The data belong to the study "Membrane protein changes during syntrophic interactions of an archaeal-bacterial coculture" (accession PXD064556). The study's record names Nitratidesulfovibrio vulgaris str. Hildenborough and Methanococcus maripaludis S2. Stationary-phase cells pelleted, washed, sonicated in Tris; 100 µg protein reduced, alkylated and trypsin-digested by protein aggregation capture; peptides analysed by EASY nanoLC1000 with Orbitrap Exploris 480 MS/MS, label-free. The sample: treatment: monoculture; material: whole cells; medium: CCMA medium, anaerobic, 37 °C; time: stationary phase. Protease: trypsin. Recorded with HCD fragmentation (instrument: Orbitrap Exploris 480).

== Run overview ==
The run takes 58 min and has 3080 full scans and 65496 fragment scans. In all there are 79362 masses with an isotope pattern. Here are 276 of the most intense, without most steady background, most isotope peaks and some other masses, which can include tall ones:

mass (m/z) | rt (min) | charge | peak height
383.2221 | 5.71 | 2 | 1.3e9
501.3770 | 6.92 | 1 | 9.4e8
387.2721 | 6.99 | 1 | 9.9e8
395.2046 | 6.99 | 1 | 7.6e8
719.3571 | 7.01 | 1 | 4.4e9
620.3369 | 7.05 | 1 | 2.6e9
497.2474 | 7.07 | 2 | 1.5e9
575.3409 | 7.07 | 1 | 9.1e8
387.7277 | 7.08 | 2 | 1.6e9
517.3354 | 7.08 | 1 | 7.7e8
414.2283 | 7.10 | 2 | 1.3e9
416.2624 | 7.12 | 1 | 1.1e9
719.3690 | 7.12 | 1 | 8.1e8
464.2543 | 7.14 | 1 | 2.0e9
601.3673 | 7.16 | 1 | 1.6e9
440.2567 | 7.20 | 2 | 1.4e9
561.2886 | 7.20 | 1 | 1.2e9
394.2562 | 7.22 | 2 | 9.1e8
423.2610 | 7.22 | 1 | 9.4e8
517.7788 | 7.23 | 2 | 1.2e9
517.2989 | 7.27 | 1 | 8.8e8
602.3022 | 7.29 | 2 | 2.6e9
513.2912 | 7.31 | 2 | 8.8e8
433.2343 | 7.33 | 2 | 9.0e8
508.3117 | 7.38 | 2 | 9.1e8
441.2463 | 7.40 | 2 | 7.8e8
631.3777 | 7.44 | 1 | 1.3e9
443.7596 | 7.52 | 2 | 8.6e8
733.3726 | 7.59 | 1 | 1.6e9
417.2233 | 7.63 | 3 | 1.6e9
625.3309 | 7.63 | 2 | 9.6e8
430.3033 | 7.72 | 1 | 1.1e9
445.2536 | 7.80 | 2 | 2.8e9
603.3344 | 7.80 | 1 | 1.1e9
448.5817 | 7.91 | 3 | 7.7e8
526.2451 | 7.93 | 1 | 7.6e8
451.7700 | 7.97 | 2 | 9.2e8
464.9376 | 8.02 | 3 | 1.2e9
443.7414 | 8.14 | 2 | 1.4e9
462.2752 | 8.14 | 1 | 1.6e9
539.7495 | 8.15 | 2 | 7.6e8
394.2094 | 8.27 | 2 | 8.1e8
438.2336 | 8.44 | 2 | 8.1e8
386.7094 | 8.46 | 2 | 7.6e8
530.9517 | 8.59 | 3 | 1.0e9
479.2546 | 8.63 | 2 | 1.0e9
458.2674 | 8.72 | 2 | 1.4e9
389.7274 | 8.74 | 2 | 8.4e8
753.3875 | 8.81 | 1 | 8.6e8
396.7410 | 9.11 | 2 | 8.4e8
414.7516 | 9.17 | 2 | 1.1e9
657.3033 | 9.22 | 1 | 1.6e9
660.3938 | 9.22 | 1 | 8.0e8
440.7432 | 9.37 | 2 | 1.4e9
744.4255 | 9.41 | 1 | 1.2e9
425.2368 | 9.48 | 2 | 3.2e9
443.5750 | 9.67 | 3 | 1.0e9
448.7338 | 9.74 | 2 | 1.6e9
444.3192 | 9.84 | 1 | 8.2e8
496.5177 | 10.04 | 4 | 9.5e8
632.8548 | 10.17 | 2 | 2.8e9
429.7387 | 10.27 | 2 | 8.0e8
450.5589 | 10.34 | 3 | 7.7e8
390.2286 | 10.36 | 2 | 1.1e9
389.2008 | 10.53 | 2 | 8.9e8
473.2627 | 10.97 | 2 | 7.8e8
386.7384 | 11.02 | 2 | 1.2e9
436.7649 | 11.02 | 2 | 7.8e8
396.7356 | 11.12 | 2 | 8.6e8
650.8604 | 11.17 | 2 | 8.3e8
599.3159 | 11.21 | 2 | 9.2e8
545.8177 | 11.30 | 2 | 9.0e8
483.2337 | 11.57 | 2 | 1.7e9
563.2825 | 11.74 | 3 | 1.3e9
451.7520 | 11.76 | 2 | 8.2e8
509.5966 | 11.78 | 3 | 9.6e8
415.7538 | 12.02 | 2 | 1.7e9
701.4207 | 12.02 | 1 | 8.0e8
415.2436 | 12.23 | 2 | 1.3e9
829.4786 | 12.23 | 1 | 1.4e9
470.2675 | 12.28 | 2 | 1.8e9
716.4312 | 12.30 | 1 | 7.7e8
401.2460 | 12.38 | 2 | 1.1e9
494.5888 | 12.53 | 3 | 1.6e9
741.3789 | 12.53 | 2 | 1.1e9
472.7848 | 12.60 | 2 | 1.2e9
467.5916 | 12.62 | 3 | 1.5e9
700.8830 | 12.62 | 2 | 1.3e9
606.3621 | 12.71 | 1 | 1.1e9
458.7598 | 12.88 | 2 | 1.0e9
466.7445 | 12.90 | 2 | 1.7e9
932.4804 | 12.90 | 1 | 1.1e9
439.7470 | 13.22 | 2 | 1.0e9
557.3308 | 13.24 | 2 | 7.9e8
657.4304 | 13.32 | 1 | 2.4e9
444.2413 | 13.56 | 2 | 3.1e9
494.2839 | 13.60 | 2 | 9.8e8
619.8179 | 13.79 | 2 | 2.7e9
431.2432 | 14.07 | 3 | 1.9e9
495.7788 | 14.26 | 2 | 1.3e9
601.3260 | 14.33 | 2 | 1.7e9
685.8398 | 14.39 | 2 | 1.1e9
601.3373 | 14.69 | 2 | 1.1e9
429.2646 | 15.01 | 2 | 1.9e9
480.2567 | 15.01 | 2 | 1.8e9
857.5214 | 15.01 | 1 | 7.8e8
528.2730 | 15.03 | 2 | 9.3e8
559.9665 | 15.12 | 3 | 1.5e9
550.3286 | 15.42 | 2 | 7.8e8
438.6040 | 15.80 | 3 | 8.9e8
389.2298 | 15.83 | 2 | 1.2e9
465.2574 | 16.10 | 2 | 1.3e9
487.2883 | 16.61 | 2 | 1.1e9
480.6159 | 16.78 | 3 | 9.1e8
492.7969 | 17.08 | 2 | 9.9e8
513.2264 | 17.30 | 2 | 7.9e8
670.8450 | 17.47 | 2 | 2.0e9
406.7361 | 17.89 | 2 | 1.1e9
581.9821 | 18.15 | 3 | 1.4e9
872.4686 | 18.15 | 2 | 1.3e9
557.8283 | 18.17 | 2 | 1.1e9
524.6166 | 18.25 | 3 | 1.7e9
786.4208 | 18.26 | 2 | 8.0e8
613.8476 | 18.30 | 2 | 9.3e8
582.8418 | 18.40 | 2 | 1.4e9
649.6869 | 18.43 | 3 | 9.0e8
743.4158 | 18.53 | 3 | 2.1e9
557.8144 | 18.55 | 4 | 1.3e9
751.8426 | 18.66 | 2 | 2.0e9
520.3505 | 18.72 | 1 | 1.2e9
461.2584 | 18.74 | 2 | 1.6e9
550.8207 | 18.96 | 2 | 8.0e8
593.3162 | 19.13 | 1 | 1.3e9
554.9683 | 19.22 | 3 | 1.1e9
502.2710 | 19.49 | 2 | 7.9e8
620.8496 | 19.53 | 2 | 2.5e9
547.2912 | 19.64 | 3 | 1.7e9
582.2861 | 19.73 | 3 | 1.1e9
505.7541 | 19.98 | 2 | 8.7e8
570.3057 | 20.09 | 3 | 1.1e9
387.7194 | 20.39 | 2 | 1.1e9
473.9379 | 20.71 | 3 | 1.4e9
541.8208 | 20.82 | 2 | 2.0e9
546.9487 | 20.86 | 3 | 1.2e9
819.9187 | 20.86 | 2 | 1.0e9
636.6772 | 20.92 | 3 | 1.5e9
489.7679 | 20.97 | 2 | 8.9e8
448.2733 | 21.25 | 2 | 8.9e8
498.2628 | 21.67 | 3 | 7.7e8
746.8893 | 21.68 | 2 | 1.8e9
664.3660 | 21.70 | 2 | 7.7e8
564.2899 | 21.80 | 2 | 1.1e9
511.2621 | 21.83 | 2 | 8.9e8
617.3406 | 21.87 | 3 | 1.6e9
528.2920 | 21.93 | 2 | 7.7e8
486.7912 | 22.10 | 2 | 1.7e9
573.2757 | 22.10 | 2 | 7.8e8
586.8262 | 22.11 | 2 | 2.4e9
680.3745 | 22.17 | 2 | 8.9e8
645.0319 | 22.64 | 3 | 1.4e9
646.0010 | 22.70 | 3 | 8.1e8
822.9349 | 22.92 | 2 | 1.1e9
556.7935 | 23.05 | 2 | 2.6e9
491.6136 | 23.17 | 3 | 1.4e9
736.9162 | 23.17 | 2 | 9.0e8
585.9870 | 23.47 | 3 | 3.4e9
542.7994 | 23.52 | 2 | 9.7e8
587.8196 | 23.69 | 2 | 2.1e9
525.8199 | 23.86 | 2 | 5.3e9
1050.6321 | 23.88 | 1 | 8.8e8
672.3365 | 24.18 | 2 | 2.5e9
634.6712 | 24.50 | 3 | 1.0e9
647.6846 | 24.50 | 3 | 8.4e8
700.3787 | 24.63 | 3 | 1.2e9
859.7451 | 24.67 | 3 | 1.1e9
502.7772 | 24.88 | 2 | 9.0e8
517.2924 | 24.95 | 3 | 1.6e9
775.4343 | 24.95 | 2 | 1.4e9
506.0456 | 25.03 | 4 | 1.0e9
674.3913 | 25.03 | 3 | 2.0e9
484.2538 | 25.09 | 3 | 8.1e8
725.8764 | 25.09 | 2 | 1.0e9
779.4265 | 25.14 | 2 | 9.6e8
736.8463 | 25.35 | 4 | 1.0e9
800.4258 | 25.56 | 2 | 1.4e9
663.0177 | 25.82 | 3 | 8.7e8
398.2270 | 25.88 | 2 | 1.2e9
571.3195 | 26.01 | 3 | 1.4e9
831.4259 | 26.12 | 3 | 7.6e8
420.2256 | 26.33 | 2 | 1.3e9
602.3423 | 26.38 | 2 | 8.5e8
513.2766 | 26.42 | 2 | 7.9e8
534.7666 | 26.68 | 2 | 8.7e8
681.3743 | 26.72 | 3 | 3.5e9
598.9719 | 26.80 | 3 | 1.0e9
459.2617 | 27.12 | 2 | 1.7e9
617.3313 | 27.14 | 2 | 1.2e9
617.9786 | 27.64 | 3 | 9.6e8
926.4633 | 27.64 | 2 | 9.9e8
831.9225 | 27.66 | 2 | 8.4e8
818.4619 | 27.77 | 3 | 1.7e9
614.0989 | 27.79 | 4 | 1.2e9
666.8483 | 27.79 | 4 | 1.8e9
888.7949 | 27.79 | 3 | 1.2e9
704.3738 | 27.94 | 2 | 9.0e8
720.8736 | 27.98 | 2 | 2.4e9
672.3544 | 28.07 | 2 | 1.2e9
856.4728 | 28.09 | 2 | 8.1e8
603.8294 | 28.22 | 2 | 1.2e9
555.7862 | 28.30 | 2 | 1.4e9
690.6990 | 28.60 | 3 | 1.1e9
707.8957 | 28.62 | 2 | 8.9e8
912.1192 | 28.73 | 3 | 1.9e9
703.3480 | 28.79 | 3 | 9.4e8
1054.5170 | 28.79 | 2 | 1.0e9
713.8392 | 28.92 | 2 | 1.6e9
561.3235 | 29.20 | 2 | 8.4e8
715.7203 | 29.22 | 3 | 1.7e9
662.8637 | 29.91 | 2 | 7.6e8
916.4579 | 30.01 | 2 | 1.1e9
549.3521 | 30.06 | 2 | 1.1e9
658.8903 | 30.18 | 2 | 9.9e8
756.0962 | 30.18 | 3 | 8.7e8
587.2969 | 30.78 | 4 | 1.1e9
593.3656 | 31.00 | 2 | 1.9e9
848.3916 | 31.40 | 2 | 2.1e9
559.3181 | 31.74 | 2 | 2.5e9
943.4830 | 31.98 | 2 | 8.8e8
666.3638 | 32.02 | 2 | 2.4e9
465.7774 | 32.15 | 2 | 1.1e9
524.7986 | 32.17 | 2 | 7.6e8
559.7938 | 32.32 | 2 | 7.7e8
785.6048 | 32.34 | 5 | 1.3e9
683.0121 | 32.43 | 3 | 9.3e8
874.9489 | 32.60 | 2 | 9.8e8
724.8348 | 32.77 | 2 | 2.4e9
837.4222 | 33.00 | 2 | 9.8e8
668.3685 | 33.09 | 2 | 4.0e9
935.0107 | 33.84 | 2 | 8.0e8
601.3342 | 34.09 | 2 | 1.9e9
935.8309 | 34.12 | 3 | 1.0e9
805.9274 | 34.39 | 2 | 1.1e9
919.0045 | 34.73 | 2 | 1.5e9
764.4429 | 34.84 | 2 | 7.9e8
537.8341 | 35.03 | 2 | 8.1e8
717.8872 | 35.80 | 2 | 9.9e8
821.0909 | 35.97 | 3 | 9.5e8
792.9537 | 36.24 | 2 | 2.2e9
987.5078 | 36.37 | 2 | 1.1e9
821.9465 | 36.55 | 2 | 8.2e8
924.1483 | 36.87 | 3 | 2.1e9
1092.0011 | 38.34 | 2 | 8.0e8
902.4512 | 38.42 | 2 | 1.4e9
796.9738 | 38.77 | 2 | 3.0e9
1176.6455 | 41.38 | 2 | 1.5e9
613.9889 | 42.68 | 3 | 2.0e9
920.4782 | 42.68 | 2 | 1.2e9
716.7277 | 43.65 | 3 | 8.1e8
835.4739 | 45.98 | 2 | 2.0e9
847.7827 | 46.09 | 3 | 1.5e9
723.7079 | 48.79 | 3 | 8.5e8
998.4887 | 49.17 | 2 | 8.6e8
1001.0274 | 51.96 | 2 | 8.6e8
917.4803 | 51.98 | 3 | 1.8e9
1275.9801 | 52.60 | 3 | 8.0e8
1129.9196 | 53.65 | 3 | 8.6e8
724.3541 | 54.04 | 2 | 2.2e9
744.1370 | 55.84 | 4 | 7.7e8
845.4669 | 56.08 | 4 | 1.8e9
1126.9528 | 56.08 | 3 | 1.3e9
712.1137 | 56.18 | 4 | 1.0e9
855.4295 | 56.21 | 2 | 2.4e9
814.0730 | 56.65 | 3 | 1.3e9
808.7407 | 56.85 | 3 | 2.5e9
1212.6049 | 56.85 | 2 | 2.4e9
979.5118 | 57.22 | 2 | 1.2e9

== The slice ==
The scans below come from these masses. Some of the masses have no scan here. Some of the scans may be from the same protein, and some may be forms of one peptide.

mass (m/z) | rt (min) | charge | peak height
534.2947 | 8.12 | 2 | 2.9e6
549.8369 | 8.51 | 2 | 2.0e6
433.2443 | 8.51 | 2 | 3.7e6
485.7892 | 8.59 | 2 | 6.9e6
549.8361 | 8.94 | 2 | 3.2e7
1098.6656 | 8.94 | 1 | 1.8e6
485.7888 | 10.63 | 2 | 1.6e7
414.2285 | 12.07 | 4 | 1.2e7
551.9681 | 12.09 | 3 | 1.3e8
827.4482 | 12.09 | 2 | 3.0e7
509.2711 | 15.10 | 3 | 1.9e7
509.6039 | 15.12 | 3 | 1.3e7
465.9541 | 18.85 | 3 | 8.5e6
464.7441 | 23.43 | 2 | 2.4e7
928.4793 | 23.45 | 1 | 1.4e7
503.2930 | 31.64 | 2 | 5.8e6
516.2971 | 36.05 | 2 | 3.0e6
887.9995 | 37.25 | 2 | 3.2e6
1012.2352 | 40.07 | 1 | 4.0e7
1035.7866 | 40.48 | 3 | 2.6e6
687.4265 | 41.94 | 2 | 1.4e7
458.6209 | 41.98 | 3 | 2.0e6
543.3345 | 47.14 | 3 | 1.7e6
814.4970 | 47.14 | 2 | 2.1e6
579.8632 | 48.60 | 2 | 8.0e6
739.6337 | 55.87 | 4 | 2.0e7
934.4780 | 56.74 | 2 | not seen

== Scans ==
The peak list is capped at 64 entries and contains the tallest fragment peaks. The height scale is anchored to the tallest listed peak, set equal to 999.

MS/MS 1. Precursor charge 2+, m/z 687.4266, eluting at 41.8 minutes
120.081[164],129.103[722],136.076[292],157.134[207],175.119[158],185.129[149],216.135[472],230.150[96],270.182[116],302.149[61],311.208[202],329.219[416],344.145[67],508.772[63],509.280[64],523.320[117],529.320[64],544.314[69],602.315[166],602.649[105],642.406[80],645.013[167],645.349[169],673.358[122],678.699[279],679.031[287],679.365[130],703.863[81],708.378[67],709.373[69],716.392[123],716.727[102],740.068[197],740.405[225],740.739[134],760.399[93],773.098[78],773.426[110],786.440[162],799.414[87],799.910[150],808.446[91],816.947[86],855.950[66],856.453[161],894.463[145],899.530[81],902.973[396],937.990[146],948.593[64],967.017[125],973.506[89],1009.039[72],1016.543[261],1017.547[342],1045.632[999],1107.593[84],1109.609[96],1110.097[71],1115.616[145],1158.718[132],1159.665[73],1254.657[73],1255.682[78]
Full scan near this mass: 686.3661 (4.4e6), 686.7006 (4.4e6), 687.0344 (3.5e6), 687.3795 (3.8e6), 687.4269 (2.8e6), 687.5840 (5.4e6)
Match: SKIPSFIVELLK (prob. 0.90)
Peak annotations: 1045.63 is y9, 129.10 is y1-H2O, 216.14 is b2, 329.22 is b3, 311.21 is b3-H2O, 120.08 is imm. F, 1158.72 is y10, 673.36 is internal PSFIVE, 523.32 is y9++, 544.31 is internal PSFIV

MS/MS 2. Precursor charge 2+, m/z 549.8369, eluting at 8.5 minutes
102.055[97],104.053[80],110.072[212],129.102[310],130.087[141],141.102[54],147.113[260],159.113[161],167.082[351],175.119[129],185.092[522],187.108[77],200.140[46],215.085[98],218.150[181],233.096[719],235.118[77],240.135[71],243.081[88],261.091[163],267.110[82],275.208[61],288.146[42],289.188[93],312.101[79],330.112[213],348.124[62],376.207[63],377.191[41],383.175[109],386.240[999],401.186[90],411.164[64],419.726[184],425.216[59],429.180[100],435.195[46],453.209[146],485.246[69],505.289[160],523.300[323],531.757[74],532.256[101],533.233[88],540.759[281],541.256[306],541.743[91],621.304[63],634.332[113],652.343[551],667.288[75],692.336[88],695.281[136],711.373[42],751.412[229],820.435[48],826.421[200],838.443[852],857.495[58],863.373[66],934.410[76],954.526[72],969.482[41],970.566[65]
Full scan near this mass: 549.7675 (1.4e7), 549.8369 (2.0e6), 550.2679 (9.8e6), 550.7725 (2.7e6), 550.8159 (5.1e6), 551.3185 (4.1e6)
Match: KLTRPQLDK (prob. 0.90)
Peak annotations: 129.10 is y1-H2O, 147.11 is y1, 130.09 is y1-NH3, 970.57 is y8, 857.50 is y7
Probably co-isolated: EMSVEHPAAK/2 at m/z 549.77, with 218.15 is y2, 261.09 is b2, 289.19 is y3, 348.12 is b3, 386.24 is y4, 523.30 is y5, 652.34 is y6, 751.41 is y7, 838.44 is y8, 969.48 is y9

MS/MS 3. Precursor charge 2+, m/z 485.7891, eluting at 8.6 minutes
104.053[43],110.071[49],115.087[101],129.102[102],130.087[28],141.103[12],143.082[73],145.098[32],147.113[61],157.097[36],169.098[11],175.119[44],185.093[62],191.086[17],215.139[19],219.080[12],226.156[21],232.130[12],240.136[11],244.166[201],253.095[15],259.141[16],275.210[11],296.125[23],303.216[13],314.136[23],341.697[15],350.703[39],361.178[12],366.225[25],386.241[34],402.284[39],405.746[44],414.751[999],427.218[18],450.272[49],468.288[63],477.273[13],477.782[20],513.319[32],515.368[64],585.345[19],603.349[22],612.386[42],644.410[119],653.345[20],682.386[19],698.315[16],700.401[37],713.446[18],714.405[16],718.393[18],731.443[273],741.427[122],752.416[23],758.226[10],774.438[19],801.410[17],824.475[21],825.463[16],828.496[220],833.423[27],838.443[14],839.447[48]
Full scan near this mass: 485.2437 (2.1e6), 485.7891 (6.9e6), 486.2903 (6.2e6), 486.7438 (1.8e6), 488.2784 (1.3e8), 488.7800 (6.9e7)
Match: LTRPQLDK (prob. 0.80)
Peak annotations: 129.10 is y1-H2O, 468.29 is b4, 147.11 is y1, 130.09 is y1-NH3, 824.48 is b7, 215.14 is b2, 477.27 is p-NH3++

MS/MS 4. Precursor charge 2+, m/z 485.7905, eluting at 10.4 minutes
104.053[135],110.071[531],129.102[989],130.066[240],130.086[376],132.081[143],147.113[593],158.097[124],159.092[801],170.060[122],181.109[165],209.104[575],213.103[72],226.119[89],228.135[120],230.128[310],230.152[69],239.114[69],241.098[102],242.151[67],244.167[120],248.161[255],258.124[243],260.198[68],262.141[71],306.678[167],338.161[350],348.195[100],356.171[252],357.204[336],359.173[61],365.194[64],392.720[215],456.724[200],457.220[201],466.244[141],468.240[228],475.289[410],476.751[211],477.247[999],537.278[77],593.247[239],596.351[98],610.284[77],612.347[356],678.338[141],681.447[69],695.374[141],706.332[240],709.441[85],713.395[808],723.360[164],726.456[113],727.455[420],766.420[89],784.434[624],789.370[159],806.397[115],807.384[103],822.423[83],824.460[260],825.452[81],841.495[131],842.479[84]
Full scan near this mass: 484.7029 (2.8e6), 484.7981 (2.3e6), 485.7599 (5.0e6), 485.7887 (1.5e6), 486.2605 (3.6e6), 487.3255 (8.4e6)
Match: LTRPQLDK (prob. 0.90)
Peak annotations: 129.10 is y1-H2O, 147.11 is y1, 130.09 is y1-NH3, 824.46 is b7, 596.35 is b5, 709.44 is b6, 262.14 is y2
Probably co-isolated: WATHGGITK/2 at m/z 485.76, with 248.16 is y2, 258.12 is b2, 359.17 is b3, 475.29 is y5, 612.35 is y6, 713.40 is y7, 723.36 is b7, 784.43 is y8

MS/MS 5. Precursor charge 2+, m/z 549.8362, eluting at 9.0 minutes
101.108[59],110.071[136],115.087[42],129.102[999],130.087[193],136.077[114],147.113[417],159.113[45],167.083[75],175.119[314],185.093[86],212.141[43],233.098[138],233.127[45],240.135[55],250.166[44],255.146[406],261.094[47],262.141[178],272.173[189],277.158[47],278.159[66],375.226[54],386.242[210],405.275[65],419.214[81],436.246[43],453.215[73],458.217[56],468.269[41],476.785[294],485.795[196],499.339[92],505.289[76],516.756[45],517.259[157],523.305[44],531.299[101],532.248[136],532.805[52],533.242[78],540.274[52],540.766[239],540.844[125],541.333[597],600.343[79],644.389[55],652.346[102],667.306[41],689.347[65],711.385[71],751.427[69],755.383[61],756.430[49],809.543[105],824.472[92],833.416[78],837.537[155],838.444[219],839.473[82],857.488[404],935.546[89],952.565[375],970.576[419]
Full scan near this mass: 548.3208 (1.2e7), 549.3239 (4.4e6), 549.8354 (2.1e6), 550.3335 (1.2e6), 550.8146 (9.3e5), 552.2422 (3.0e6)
Same precursor as scan 2. Recurring here: that scan's y1, y7 and y8.
Match: KLTRPQLDK (prob. 0.99)
Peak annotations: 129.10 is y1-H2O, 541.33 is p-NH3++, 970.58 is y8, 147.11 is y1, 857.49 is y7, 952.57 is b8, 476.79 is b8++, 485.80 is y8++, 130.09 is y1-NH3, 262.14 is y2, 837.54 is b7, 809.54 is a7, 499.34 is b4, 935.55 is b8-NH3, 839.47 is y7-H2O, 600.34 is y5, 101.11 is a1, 375.23 is y3, 468.27 is b8-NH3++
Probably co-isolated: EMSVEHPAAK/2 at m/z 549.77, with 261.09 is b2, 386.24 is y4, 523.31 is y5, 652.35 is y6, 838.44 is y8

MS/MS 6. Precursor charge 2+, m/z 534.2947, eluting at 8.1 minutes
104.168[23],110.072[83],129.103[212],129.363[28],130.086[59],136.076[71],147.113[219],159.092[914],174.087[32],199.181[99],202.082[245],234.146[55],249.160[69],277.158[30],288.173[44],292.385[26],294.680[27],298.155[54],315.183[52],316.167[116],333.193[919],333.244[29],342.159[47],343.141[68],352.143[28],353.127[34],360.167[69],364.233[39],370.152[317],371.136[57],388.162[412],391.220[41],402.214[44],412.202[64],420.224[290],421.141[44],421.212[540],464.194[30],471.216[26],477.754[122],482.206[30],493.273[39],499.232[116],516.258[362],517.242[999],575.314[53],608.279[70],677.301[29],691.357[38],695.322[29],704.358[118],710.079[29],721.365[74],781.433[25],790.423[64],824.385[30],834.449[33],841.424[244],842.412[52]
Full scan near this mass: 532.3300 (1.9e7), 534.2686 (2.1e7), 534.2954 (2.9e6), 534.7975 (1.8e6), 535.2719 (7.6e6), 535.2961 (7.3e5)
Match: IIHENNISK (prob. 0.90)
Peak annotations: 421.21 is y7++, 841.42 is y7, 147.11 is y1, 129.10 is y1-H2O, 477.75 is y8++, 704.36 is y6, 199.18 is a2, 110.07 is imm. H, 721.37 is b6, 412.20 is y7-H2O++, 130.09 is y1-NH3, 234.15 is y2, 575.31 is y5, 493.27 is b4, 364.23 is b3, 834.45 is b7, 824.39 is y7-NH3

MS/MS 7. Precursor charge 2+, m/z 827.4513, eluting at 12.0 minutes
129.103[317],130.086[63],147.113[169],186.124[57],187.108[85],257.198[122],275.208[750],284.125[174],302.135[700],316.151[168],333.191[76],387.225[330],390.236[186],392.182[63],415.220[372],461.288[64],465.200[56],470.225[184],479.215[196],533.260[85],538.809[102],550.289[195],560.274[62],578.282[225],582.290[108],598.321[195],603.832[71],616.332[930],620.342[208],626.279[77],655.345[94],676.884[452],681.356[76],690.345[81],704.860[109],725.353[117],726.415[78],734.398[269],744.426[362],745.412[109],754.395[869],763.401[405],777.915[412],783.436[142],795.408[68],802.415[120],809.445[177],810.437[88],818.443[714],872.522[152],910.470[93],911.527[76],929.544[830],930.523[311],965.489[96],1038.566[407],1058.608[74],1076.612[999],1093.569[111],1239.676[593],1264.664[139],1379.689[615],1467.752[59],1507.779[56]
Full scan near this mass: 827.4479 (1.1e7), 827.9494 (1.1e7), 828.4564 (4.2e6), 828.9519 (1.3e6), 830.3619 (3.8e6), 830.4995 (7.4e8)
Match: VSDLYFGKKPEDKK (prob. 0.99)
Peak annotations: 1076.61 is y9, 616.33 is y5, 754.40 is b13++, 929.54 is y8, 275.21 is y2, 818.44 is p-H2O++, 302.14 is b3, 1379.69 is b12, 1239.68 is y10, 676.88 is y11++, 777.92 is y13++, 1038.57 is b9, 415.22 is b4, 744.43 is y6, 387.23 is a4, 129.10 is y1-H2O, 734.40 is y12++, 578.28 is b5, 620.34 is y10++, 479.22 is internal SDLY, 598.32 is y5-H2O, 550.29 is a5, 390.24 is y3, 470.23 is internal KPED, 284.13 is b3-H2O, 147.11 is y1, 316.15 is internal SDL, 872.52 is y7, 1264.66 is b11, 257.20 is y2-H2O, 725.35 is b6, 538.81 is y9++, 910.47 is b8, 187.11 is b2, 690.35 is b12++, 726.42 is y6-H2O, 333.19 is internal FGK, 911.53 is y8-H2O, 1058.61 is y9-H2O, 461.29 is internal FGKK, 392.18 is internal DLY, 130.09 is y1-NH3, 560.27 is b5-H2O, 186.12 is internal GK, 1507.78 is b13

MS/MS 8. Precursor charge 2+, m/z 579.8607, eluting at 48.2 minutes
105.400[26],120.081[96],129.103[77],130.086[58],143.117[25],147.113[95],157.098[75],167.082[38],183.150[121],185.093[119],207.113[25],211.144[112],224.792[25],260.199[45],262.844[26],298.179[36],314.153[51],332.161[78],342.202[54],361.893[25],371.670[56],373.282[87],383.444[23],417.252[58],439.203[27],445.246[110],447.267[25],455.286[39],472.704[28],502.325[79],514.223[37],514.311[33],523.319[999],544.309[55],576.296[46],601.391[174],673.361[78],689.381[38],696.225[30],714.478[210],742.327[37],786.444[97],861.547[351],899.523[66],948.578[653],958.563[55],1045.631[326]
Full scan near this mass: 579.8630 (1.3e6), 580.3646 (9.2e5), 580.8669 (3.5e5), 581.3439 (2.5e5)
Match: IPSFIVELLK (prob. 0.99)
Peak annotations: 523.32 is y9++, 948.58 is y8, 861.55 is y7, 1045.63 is y9, 714.48 is y6, 601.39 is y5, 183.15 is a2, 185.09 is internal PS, 211.14 is b2, 445.25 is b4, 786.44 is b7, 120.08 is imm. F, 147.11 is y1, 373.28 is y3, 502.33 is y4, 332.16 is internal PSF, 673.36 is internal PSFIVE, 129.10 is y1-H2O, 157.10 is internal PS-CO, 899.52 is b8, 417.25 is a4, 130.09 is y1-NH3, 342.20 is internal IVE, 314.15 is internal PSF-H2O, 260.20 is y2, 455.29 is internal IVEL, 167.08 is internal PS-H2O, 298.18 is b3, 514.31 is y9-H2O++

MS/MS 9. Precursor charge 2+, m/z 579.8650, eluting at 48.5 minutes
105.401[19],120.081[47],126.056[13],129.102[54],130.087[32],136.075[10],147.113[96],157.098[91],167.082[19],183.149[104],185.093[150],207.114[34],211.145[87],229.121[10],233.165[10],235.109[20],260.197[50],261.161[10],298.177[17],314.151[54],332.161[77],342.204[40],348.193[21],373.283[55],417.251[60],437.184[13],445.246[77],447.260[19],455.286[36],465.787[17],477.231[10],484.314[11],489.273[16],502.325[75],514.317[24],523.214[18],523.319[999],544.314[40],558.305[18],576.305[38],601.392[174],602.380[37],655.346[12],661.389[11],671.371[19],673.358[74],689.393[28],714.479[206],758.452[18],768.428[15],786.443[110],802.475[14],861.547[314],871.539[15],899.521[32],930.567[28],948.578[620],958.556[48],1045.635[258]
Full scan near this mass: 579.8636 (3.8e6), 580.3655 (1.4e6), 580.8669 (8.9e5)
The same precursor as scan 8 and at about the same time. The peaks in common include that scan's y3, y4, y5, y6, y7, y8, y9 and y9++.
Match: IPSFIVELLK (prob. 0.99)
Peak annotations: 523.32 is y9++, 948.58 is y8, 861.55 is y7, 1045.64 is y9, 714.48 is y6, 601.39 is y5, 185.09 is internal PS, 786.44 is b7, 183.15 is a2, 147.11 is y1, 157.10 is internal PS-CO, 211.15 is b2, 445.25 is b4, 332.16 is internal PSF, 502.33 is y4, 673.36 is internal PSFIVE, 417.25 is a4, 373.28 is y3, 314.15 is internal PSF-H2O, 129.10 is y1-H2O, 260.20 is y2, 120.08 is imm. F, 544.31 is internal PSFIV, 342.20 is internal IVE, 455.29 is internal IVEL, 207.11 is internal SF-CO, 130.09 is y1-NH3, 899.52 is b8, 930.57 is y8-H2O, 514.32 is y9-H2O++, 348.19 is internal SFI, 235.11 is internal SF, 447.26 is internal SFIV, 167.08 is internal PS-H2O, 758.45 is a7, 298.18 is b3, 465.79 is y8-H2O++, 489.27 is internal FIVE, 768.43 is b7-H2O, 484.31 is y4-H2O, 233.17 is internal FI-CO, 229.12 is internal VE, 261.16 is internal FI

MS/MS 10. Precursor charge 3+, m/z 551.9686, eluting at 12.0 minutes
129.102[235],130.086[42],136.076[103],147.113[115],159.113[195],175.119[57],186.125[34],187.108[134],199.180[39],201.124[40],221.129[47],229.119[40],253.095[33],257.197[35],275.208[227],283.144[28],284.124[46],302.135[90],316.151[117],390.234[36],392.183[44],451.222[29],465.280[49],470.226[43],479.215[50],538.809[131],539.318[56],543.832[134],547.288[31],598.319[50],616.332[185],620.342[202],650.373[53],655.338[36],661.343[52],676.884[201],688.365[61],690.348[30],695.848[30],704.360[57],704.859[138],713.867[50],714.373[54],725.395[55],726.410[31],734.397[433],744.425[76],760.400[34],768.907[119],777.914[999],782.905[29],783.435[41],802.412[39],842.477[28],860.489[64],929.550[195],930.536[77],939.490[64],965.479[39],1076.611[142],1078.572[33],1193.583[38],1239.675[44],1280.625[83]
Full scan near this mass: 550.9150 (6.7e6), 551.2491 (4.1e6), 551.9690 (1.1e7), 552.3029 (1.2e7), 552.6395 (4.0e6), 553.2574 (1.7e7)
Same neutral mass as scan 7, in a different charge state and at about the same time. The peaks in common include that scan's y8, y9, y9++, y10, y10++, y11++, y12++ and y13++.
Match: VSDLYFGKKPEDKK (prob. 0.99)
Peak annotations: 777.91 is y13++, 734.40 is y12++, 129.10 is y1-H2O, 275.21 is y2, 620.34 is y10++, 676.88 is y11++, 929.55 is y8, 159.11 is a2, 616.33 is y5, 1076.61 is y9, 187.11 is b2, 538.81 is y9++, 768.91 is y13-H2O++, 316.15 is internal SDL, 147.11 is y1, 136.08 is imm. Y, 302.14 is b3, 744.43 is y6, 725.40 is y12-H2O++, 598.32 is y5-H2O, 479.22 is internal SDLY, 465.28 is y8++, 284.12 is b3-H2O, 392.18 is internal DLY, 1239.68 is y10, 470.23 is internal KPED, 130.09 is y1-NH3, 201.12 is internal DL-CO, 229.12 is internal DL, 390.23 is y3, 257.20 is y2-H2O, 186.13 is internal GK, 726.41 is y6-H2O, 690.35 is b12++

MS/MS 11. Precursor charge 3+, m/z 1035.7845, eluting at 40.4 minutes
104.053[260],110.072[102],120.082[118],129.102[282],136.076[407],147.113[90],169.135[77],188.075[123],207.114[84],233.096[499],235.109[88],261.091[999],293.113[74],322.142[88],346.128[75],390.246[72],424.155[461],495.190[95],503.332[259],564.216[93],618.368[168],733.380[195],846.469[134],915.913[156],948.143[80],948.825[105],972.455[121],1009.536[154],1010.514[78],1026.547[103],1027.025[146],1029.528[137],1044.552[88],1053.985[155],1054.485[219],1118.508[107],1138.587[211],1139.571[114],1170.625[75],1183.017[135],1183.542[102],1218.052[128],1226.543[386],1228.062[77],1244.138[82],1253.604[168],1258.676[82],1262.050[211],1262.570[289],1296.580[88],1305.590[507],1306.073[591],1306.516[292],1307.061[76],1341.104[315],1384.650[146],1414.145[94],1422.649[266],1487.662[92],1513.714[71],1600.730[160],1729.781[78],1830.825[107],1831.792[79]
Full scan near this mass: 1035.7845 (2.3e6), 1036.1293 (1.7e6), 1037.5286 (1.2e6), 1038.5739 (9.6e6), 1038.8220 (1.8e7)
Match: MEYASASEEYLTESEMDEYLDDLRSK with an M+1 precursor (prob. 0.99)
Peak annotations: 261.09 is b2, 1305.59 is y22++, 233.10 is a2, 424.16 is b3, 136.08 is imm. Y, 1226.54 is y20++, 1341.10 is y23++, 129.10 is y1-H2O, 1422.65 is y24++, 104.05 is imm. M, 503.33 is y4, 1054.49 is y17++ isotope, 1138.59 is y9, 1262.05 is y21++, 733.38 is y6, 618.37 is y5, 1253.60 is y10, 1600.73 is y13, 915.91 is y15++, 1053.99 is y17++, 1009.54 is y8, 1384.65 is y11, 1183.02 is y19++, 846.47 is y7, 972.46 is y16++, 1118.51 is y18++, 1830.83 is y15, 495.19 is b4, 564.22 is b5-H2O, 147.11 is y1, 235.11 is internal YA, 322.14 is internal YAS, 1296.58 is y22-H2O++, 207.11 is internal YA-CO, 1729.78 is y14, 346.13 is internal SEE, 293.11 is internal EY, 390.25 is y3

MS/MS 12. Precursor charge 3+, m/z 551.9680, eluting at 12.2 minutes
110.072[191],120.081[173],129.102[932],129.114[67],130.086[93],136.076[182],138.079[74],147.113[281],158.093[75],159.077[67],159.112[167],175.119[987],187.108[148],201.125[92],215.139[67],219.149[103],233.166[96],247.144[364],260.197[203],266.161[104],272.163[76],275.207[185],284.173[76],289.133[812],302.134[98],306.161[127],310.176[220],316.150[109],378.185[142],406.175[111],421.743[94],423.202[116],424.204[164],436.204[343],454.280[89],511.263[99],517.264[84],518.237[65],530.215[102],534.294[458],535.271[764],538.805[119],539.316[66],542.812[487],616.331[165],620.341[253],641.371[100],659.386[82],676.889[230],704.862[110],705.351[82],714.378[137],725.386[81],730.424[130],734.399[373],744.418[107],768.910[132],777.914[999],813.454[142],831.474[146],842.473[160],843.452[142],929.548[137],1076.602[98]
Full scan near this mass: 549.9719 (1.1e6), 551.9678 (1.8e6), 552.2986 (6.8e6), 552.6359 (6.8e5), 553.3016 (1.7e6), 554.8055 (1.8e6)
The same precursor as scan 10 and at about the same time. Recurring here: that scan's y6, y8, y9, y9++, y10++, y11++, y12++ and y13++.
Match: VSDLYFGKKPEDKK (prob. 0.99)
Peak annotations: 777.91 is y13++, 129.10 is y1-H2O, 734.40 is y12++, 147.11 is y1, 620.34 is y10++, 676.89 is y11++, 275.21 is y2, 136.08 is imm. Y, 120.08 is imm. F, 159.11 is a2, 616.33 is y5, 187.11 is b2, 929.55 is y8, 768.91 is y13-H2O++, 538.81 is y9++, 316.15 is internal SDL, 744.42 is y6, 511.26 is b9-NH3++, 1076.60 is y9, 302.13 is b3, 130.09 is y1-NH3, 725.39 is y12-H2O++

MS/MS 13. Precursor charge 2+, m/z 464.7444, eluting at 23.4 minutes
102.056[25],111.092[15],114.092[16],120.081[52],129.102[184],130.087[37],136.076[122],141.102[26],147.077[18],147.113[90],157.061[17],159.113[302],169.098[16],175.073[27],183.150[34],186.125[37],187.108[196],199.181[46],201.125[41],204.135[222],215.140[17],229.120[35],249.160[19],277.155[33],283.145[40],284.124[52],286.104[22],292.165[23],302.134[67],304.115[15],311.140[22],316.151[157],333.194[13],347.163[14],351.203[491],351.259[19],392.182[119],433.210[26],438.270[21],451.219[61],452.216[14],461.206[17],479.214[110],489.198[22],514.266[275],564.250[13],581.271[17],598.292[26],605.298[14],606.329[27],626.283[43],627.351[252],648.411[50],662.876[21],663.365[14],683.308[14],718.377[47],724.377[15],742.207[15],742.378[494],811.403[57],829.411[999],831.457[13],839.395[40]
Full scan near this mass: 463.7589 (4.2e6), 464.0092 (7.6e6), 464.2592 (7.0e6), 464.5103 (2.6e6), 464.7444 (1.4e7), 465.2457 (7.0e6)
Against scan 12, the neutral mass is about 725.41 Da lighter. Shared peaks include scan 12's b2, b3 and y1. Moved by the same mass: scan 12's y8 to 204.14 (y2 here), y9 to 351.20 (y3 here).
Match: VSDLYFGK (prob. 0.99)
Peak annotations: 829.41 is y7, 742.38 is y6, 351.20 is y3, 159.11 is a2, 514.27 is y4, 627.35 is y5, 204.14 is y2, 187.11 is b2, 129.10 is y1-H2O, 316.15 is internal SDL, 136.08 is imm. Y, 392.18 is internal DLY, 479.21 is internal SDLY, 147.11 is y1, 302.13 is b3, 811.40 is y7-H2O, 284.12 is b3-H2O, 120.08 is imm. F, 201.13 is internal DL-CO, 283.15 is internal YF-CO, 186.13 is y2-H2O, 130.09 is y1-NH3, 229.12 is internal DL, 277.16 is internal LY, 311.14 is internal YF, 249.16 is internal LY-CO, 169.10 is b2-H2O, 333.19 is y3-H2O

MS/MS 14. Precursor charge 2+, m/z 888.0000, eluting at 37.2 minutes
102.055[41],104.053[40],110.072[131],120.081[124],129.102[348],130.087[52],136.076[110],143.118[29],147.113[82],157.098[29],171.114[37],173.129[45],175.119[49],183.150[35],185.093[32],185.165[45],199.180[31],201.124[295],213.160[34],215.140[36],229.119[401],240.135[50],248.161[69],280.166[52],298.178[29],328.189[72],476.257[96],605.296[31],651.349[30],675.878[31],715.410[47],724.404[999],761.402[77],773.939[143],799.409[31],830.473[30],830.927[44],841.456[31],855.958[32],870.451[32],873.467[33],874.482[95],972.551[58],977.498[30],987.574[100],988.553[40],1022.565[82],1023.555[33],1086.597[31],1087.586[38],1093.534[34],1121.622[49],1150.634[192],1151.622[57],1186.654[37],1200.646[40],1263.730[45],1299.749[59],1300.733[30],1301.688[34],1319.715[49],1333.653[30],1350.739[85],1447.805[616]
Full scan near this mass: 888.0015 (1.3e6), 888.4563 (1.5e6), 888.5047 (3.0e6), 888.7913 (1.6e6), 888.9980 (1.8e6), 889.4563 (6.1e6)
Match: DIVPSLYLLREPMTK (prob. 0.99)
Peak annotations: 724.40 is y12++, 1447.81 is y12, 229.12 is b2, 129.10 is y1-H2O, 201.12 is a2, 1150.63 is y9, 773.94 is y13++, 136.08 is imm. Y, 987.57 is y8, 476.26 is y4, 874.48 is y7, 1350.74 is y11, 147.11 is y1, 761.40 is y6, 328.19 is b3, 248.16 is y2, 1299.75 is b11, 280.17 is internal PSL-H2O, 130.09 is y1-NH3, 715.41 is y12-H2O++, 1263.73 is y10, 185.17 is internal IV-CO, 102.06 is imm. E, 104.05 is imm. M, 213.16 is internal IV, 185.09 is internal PS, 675.88 is y11++, 605.30 is y5, 830.47 is y14++, 298.18 is internal PSL, 157.10 is internal PS-CO

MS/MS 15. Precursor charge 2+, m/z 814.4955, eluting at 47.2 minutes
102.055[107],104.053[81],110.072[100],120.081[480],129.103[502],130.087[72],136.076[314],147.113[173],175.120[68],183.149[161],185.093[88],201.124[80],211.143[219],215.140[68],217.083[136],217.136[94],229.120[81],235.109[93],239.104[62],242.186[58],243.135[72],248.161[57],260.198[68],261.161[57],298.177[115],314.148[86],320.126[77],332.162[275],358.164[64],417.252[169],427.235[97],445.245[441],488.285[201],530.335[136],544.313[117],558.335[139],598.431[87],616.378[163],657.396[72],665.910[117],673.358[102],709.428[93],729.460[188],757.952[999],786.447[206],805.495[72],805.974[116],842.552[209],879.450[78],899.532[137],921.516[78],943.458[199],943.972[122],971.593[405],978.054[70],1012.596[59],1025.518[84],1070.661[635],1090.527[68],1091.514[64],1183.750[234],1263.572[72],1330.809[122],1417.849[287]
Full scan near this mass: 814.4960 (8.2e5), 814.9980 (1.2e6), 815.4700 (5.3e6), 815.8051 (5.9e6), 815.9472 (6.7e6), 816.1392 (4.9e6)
Against scan 9, the neutral mass is about 469.26 Da heavier. Shared peaks include that scan's b2, b3, b4, b7, b8, y1 and y2. Moved by the same mass: that scan's y3 to 842.55 (y7 here), y4 to 971.59 (y8 here), y5 to 1070.66 (y9 here), y6 to 1183.75 (y10 here), y7 to 1330.81 (y11 here).
Match: IPSFIVELLKNNLK (prob. 0.99)
Peak annotations: 757.95 is y13++, 1070.66 is y9, 129.10 is y1-H2O, 120.08 is imm. F, 445.25 is b4, 971.59 is y8, 1417.85 is y12, 332.16 is internal PSF, 1183.75 is y10, 211.14 is b2, 842.55 is y7, 786.45 is b7, 488.29 is y4, 729.46 is y6, 147.11 is y1, 417.25 is a4, 616.38 is y5, 183.15 is a2, 558.34 is b5, 899.53 is b8, 530.34 is a5, 1330.81 is y11, 544.31 is internal PSFIV, 665.91 is y11++, 805.97 is p-NH3++, 298.18 is b3, 102.06 is imm. E, 673.36 is internal PSFIVE, 427.24 is b4-H2O, 709.43 is y12++, 235.11 is internal SF, 185.09 is internal PS, 314.15 is internal PSF-H2O, 229.12 is internal VE, 201.12 is internal VE-CO, 243.14 is internal EL, 805.50 is p-H2O++, 657.40 is b6, 130.09 is y1-NH3, 215.14 is internal EL-CO, 260.20 is y2, 1012.60 is b9, 242.19 is y2-H2O, 261.16 is internal FI

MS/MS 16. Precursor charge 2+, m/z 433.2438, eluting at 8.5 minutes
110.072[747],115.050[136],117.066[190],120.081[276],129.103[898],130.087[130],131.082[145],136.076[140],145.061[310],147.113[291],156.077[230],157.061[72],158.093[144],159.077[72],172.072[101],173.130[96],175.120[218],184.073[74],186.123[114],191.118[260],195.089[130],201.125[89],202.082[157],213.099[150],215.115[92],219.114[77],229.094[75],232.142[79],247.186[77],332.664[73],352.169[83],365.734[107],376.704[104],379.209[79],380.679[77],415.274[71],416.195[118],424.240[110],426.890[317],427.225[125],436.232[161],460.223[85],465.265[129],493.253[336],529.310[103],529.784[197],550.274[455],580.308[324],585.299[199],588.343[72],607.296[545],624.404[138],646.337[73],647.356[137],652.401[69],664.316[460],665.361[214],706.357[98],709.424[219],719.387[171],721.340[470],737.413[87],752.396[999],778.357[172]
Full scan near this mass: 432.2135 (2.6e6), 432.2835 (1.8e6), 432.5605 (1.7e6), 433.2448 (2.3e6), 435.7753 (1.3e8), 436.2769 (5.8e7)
Match: unidentified

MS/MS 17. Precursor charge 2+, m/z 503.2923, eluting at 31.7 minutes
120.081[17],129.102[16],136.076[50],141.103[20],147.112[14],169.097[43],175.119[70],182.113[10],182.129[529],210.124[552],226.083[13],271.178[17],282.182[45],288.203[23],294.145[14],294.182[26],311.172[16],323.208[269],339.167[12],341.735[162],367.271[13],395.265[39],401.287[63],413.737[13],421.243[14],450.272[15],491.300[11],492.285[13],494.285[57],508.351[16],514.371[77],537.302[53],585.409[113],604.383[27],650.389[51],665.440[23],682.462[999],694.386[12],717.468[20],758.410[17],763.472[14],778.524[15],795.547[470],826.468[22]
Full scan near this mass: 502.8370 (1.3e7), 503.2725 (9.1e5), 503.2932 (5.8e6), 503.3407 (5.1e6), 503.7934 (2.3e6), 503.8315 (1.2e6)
Match: QNILSGVFK (prob. 0.90)
Peak annotations: 494.29 is p-H2O++, 537.30 is y5, 650.39 is y6, 294.18 is y2, 120.08 is imm. F, 129.10 is y1-H2O, 450.27 is y4, 763.47 is y7, 147.11 is y1, 226.08 is b2-NH3, 694.39 is b7-H2O, 339.17 is b3-NH3

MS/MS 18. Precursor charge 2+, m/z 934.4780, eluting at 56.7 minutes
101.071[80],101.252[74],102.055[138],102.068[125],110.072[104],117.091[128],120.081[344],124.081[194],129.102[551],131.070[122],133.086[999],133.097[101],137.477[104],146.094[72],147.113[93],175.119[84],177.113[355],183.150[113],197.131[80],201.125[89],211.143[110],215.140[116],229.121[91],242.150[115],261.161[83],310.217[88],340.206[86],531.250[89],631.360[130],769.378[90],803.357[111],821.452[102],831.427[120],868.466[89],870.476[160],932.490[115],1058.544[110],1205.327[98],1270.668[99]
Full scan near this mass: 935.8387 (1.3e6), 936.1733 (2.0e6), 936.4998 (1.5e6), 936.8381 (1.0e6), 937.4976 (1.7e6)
Match: not identified

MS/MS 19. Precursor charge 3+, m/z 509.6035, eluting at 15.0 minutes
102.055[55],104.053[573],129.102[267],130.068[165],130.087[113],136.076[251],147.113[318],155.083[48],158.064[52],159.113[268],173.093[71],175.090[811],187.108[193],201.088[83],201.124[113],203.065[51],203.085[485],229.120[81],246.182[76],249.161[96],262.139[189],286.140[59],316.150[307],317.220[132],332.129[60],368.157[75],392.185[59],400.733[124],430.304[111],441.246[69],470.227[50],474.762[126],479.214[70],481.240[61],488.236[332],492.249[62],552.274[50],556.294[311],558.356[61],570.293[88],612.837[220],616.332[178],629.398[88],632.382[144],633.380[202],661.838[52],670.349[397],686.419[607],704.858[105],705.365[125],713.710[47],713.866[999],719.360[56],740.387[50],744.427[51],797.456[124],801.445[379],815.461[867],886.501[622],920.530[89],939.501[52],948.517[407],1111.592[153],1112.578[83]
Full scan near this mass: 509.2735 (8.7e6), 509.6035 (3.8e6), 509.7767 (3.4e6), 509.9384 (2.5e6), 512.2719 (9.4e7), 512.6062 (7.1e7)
Match: VSDLYFGKKPEDK with an M+1 precursor (prob. 0.99)
Peak annotations: 713.87 is y12++, 948.52 is y8, 670.35 is y11++, 801.45 is y7, 488.24 is y4, 147.11 is y1, 556.29 is y9++, 316.15 is internal SDL, 159.11 is a2, 129.10 is y1-H2O, 136.08 is imm. Y, 612.84 is y10++, 187.11 is b2, 262.14 is y2, 616.33 is y5, 474.76 is y8++, 705.37 is y12-H2O++ isotope, 201.12 is internal DL-CO, 130.09 is y1-NH3, 704.86 is y12-H2O++, 229.12 is internal DL, 479.21 is internal SDLY, 392.19 is internal DLY, 102.06 is imm. E, 661.84 is y11-NH3++, 203.07 is internal SD, 744.43 is y6, 470.23 is y4-H2O

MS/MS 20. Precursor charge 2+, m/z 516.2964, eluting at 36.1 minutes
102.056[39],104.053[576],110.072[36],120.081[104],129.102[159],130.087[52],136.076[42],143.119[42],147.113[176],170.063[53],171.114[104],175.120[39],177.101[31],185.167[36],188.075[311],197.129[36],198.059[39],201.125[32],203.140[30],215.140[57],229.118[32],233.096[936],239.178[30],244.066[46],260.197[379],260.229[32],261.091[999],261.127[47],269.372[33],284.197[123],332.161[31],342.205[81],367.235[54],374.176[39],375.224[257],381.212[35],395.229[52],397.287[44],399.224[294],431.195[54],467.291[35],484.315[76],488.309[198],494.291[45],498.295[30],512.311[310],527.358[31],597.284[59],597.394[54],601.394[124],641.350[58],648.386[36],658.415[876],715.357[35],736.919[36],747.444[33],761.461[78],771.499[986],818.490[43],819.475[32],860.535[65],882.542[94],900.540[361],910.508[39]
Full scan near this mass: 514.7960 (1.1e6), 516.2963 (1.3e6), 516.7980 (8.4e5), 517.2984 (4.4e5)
Match: MEIGLIDIK (prob. 0.99)
Peak annotations: 261.09 is b2, 771.50 is y7, 233.10 is a2, 658.42 is y6, 104.05 is imm. M, 260.20 is y2, 900.54 is y8, 399.22 is internal GLID, 375.22 is y3, 488.31 is y4, 147.11 is y1, 129.10 is y1-H2O, 601.39 is y5, 284.20 is internal IGL, 171.11 is internal IG, 342.21 is internal LID, 431.20 is b4, 130.09 is y1-NH3, 143.12 is internal IG-CO, 102.06 is imm. E, 374.18 is b3, 229.12 is internal ID, 201.13 is internal ID-CO

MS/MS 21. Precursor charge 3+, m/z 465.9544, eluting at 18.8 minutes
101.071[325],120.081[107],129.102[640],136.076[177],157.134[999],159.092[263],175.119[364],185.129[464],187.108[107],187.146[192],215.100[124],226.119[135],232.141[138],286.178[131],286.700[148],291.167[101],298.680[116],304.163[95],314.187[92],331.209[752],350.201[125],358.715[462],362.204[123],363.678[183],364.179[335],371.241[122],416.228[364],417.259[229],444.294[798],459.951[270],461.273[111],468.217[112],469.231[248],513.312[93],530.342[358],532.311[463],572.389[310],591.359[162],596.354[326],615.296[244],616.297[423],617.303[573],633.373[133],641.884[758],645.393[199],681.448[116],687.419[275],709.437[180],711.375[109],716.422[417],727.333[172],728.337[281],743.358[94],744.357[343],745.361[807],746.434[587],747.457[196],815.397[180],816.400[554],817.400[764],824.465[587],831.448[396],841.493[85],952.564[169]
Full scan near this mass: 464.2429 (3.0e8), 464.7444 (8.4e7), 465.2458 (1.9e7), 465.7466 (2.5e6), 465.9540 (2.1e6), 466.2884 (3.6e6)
Relative to scan 4, this peptide measures about 425.27 Da heavier. The peaks in common include that scan's b5, b6 and b7. Shifted by that mass: that scan's y1 to 572.39 (y5 here), y2 to 687.42 (y6 here).
Match: LTRPQLDKIVGR (prob. 0.99)
Peak annotations: 444.29 is y4, 641.88 is y11++, 331.21 is y3, 824.47 is b7, 175.12 is y1, 596.35 is b5, 101.07 is imm. Q, 572.39 is y5, 687.42 is y6, 459.95 is p-H2O+++, 187.15 is a2, 709.44 is b6, 952.56 is b8, 591.36 is y10++, 286.70 is y5++, 232.14 is y2, 633.37 is y11-NH3++, 371.24 is b3, 298.68 is b5++, 513.31 is y9++
Probably co-isolated: AITIAVASGK/2 at m/z 465.79, with 185.13 is b2, 286.18 is b3, 291.17 is y3, 362.20 is y4, 461.27 is y5, 532.31 is y6, 645.39 is y7

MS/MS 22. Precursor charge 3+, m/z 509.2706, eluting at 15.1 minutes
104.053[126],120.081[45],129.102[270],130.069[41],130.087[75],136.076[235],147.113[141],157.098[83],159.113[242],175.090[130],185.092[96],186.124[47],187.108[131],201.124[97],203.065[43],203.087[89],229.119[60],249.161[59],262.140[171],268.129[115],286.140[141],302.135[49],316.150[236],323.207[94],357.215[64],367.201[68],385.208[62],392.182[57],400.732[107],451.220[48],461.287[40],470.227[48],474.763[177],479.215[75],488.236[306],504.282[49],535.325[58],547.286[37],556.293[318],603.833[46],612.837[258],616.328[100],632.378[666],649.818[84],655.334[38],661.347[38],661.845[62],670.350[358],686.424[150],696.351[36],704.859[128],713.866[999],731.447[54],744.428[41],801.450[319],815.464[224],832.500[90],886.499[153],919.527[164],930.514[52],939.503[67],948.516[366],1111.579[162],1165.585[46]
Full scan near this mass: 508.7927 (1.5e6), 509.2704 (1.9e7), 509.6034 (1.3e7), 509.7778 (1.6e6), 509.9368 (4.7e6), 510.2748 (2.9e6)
Relative to scan 12, this peptide measures about 128.09 Da lighter. The peaks in common include that scan's b2, b3 and y1. Moved by the same mass, divided by the ion's charge: that scan's y5 to 488.24 (y4 here), y6 to 616.33 (y5 here), y8 to 801.45 (y7 here), y9 to 948.52 (y8 here), y9++ to 474.76 (y8++ here).
Match: VSDLYFGKKPEDK (prob. 0.99)
Peak annotations: 713.87 is y12++, 948.52 is y8, 670.35 is y11++, 801.45 is y7, 556.29 is y9++, 488.24 is y4, 129.10 is y1-H2O, 612.84 is y10++, 159.11 is a2, 316.15 is internal SDL, 136.08 is imm. Y, 474.76 is y8++, 262.14 is y2, 1111.58 is y9, 147.11 is y1, 187.11 is b2, 704.86 is y12-H2O++, 616.33 is y5, 201.12 is internal DL-CO, 479.22 is internal SDLY, 130.09 is y1-NH3, 229.12 is internal DL, 392.18 is internal DLY, 930.51 is y8-H2O, 302.14 is b3, 470.23 is y4-H2O, 186.12 is internal GK, 603.83 is y10-H2O++, 120.08 is imm. F, 203.07 is internal SD, 744.43 is y6, 461.29 is internal FGKK, 661.35 is y11-H2O++, 547.29 is y9-H2O++

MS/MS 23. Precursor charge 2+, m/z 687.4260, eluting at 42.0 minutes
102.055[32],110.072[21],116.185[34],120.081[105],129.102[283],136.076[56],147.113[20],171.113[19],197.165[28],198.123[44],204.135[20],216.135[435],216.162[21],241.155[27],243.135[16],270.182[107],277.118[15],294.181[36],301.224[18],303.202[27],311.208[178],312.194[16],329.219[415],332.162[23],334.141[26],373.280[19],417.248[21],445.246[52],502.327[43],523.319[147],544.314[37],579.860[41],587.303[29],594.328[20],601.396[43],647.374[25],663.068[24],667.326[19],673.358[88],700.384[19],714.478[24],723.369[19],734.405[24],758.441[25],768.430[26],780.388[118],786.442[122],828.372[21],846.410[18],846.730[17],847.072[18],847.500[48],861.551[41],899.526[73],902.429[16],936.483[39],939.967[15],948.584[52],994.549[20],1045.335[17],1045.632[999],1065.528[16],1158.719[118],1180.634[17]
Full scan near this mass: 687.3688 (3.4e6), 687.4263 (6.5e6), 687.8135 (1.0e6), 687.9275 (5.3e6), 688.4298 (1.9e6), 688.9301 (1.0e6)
The same precursor as scan 1 and at about the same time. The peaks in common include scan 1's b2, b3, y9, y9++ and y10.
Match: SKIPSFIVELLK (prob. 0.99)
Peak annotations: 1045.63 is y9, 216.14 is b2, 329.22 is b3, 129.10 is y1-H2O, 311.21 is b3-H2O, 523.32 is y9++, 1158.72 is y10, 120.08 is imm. F, 673.36 is internal PSFIVE, 445.25 is internal IPSF, 948.58 is y8, 198.12 is b2-H2O, 601.40 is y5, 502.33 is y4, 861.55 is y7, 579.86 is y10++, 544.31 is internal PSFIV, 102.06 is imm. E, 714.48 is y6, 332.16 is internal PSF, 147.11 is y1, 373.28 is y3, 301.22 is a3, 243.14 is internal EL, 312.19 is b3-NH3

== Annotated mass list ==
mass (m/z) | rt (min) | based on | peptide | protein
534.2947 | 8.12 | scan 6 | IIHENNISK | Cobyric acid synthase related protein (Q6M189)
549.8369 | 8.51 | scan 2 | KLTRPQLDK | flaD
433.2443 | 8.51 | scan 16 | unknown | -
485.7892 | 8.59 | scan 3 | LTRPQLDK (uncertain) | flaD, if the peptide is right
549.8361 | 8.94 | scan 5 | KLTRPQLDK | flaD
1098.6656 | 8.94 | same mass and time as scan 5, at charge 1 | KLTRPQLDK | flaD
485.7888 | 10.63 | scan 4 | LTRPQLDK | flaD
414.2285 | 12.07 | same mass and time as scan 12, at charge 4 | VSDLYFGKKPEDKK | flaD
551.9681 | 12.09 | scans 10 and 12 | VSDLYFGKKPEDKK | flaD
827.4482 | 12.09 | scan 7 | VSDLYFGKKPEDKK | flaD
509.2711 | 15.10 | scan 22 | VSDLYFGKKPEDK | flaD
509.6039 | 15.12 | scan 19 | VSDLYFGKKPEDK with an M+1 precursor | flaD
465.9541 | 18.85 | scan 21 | LTRPQLDKIVGR | flaD
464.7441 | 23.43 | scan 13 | VSDLYFGK | flaD
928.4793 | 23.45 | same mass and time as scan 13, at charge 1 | VSDLYFGK | flaD
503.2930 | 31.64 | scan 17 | QNILSGVFK | Cobyric acid synthase related protein (Q6M189)
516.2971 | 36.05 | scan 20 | MEIGLIDIK | Cobyric acid synthase related protein (Q6M189)
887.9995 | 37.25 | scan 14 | DIVPSLYLLREPMTK | Cobyric acid synthase related protein (Q6M189)
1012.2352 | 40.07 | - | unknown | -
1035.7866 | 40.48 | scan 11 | MEYASASEEYLTESEMDEYLDDLRSK with an M+1 precursor | flaD
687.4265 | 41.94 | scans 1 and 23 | SKIPSFIVELLK | flaD
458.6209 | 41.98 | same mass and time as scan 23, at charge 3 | SKIPSFIVELLK | flaD
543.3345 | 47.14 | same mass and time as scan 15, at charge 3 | IPSFIVELLKNNLK | flaD
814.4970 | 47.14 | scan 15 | IPSFIVELLKNNLK | flaD
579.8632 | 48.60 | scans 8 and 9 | IPSFIVELLK | flaD
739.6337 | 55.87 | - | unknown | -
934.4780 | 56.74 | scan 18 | unknown | -

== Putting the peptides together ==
- Scans 1, 2, 4, 5, 7, 8, 9, 10, 11, 12, 13, 15, 19, 21, 22 and 23: 10 peptides of Flagella accessory protein D (flaD, Q6LWN9). These scans cover residues 7-46 and 49-75 of its 322 residues. Scan 3 may belong here too.
- Scans 6, 14, 17 and 20: 4 peptides of Cobyric acid synthase related protein (MMP0028, Q6M189). These scans cover residues 1-9, 25-33, 167-175 and 279-293 of its 483 residues.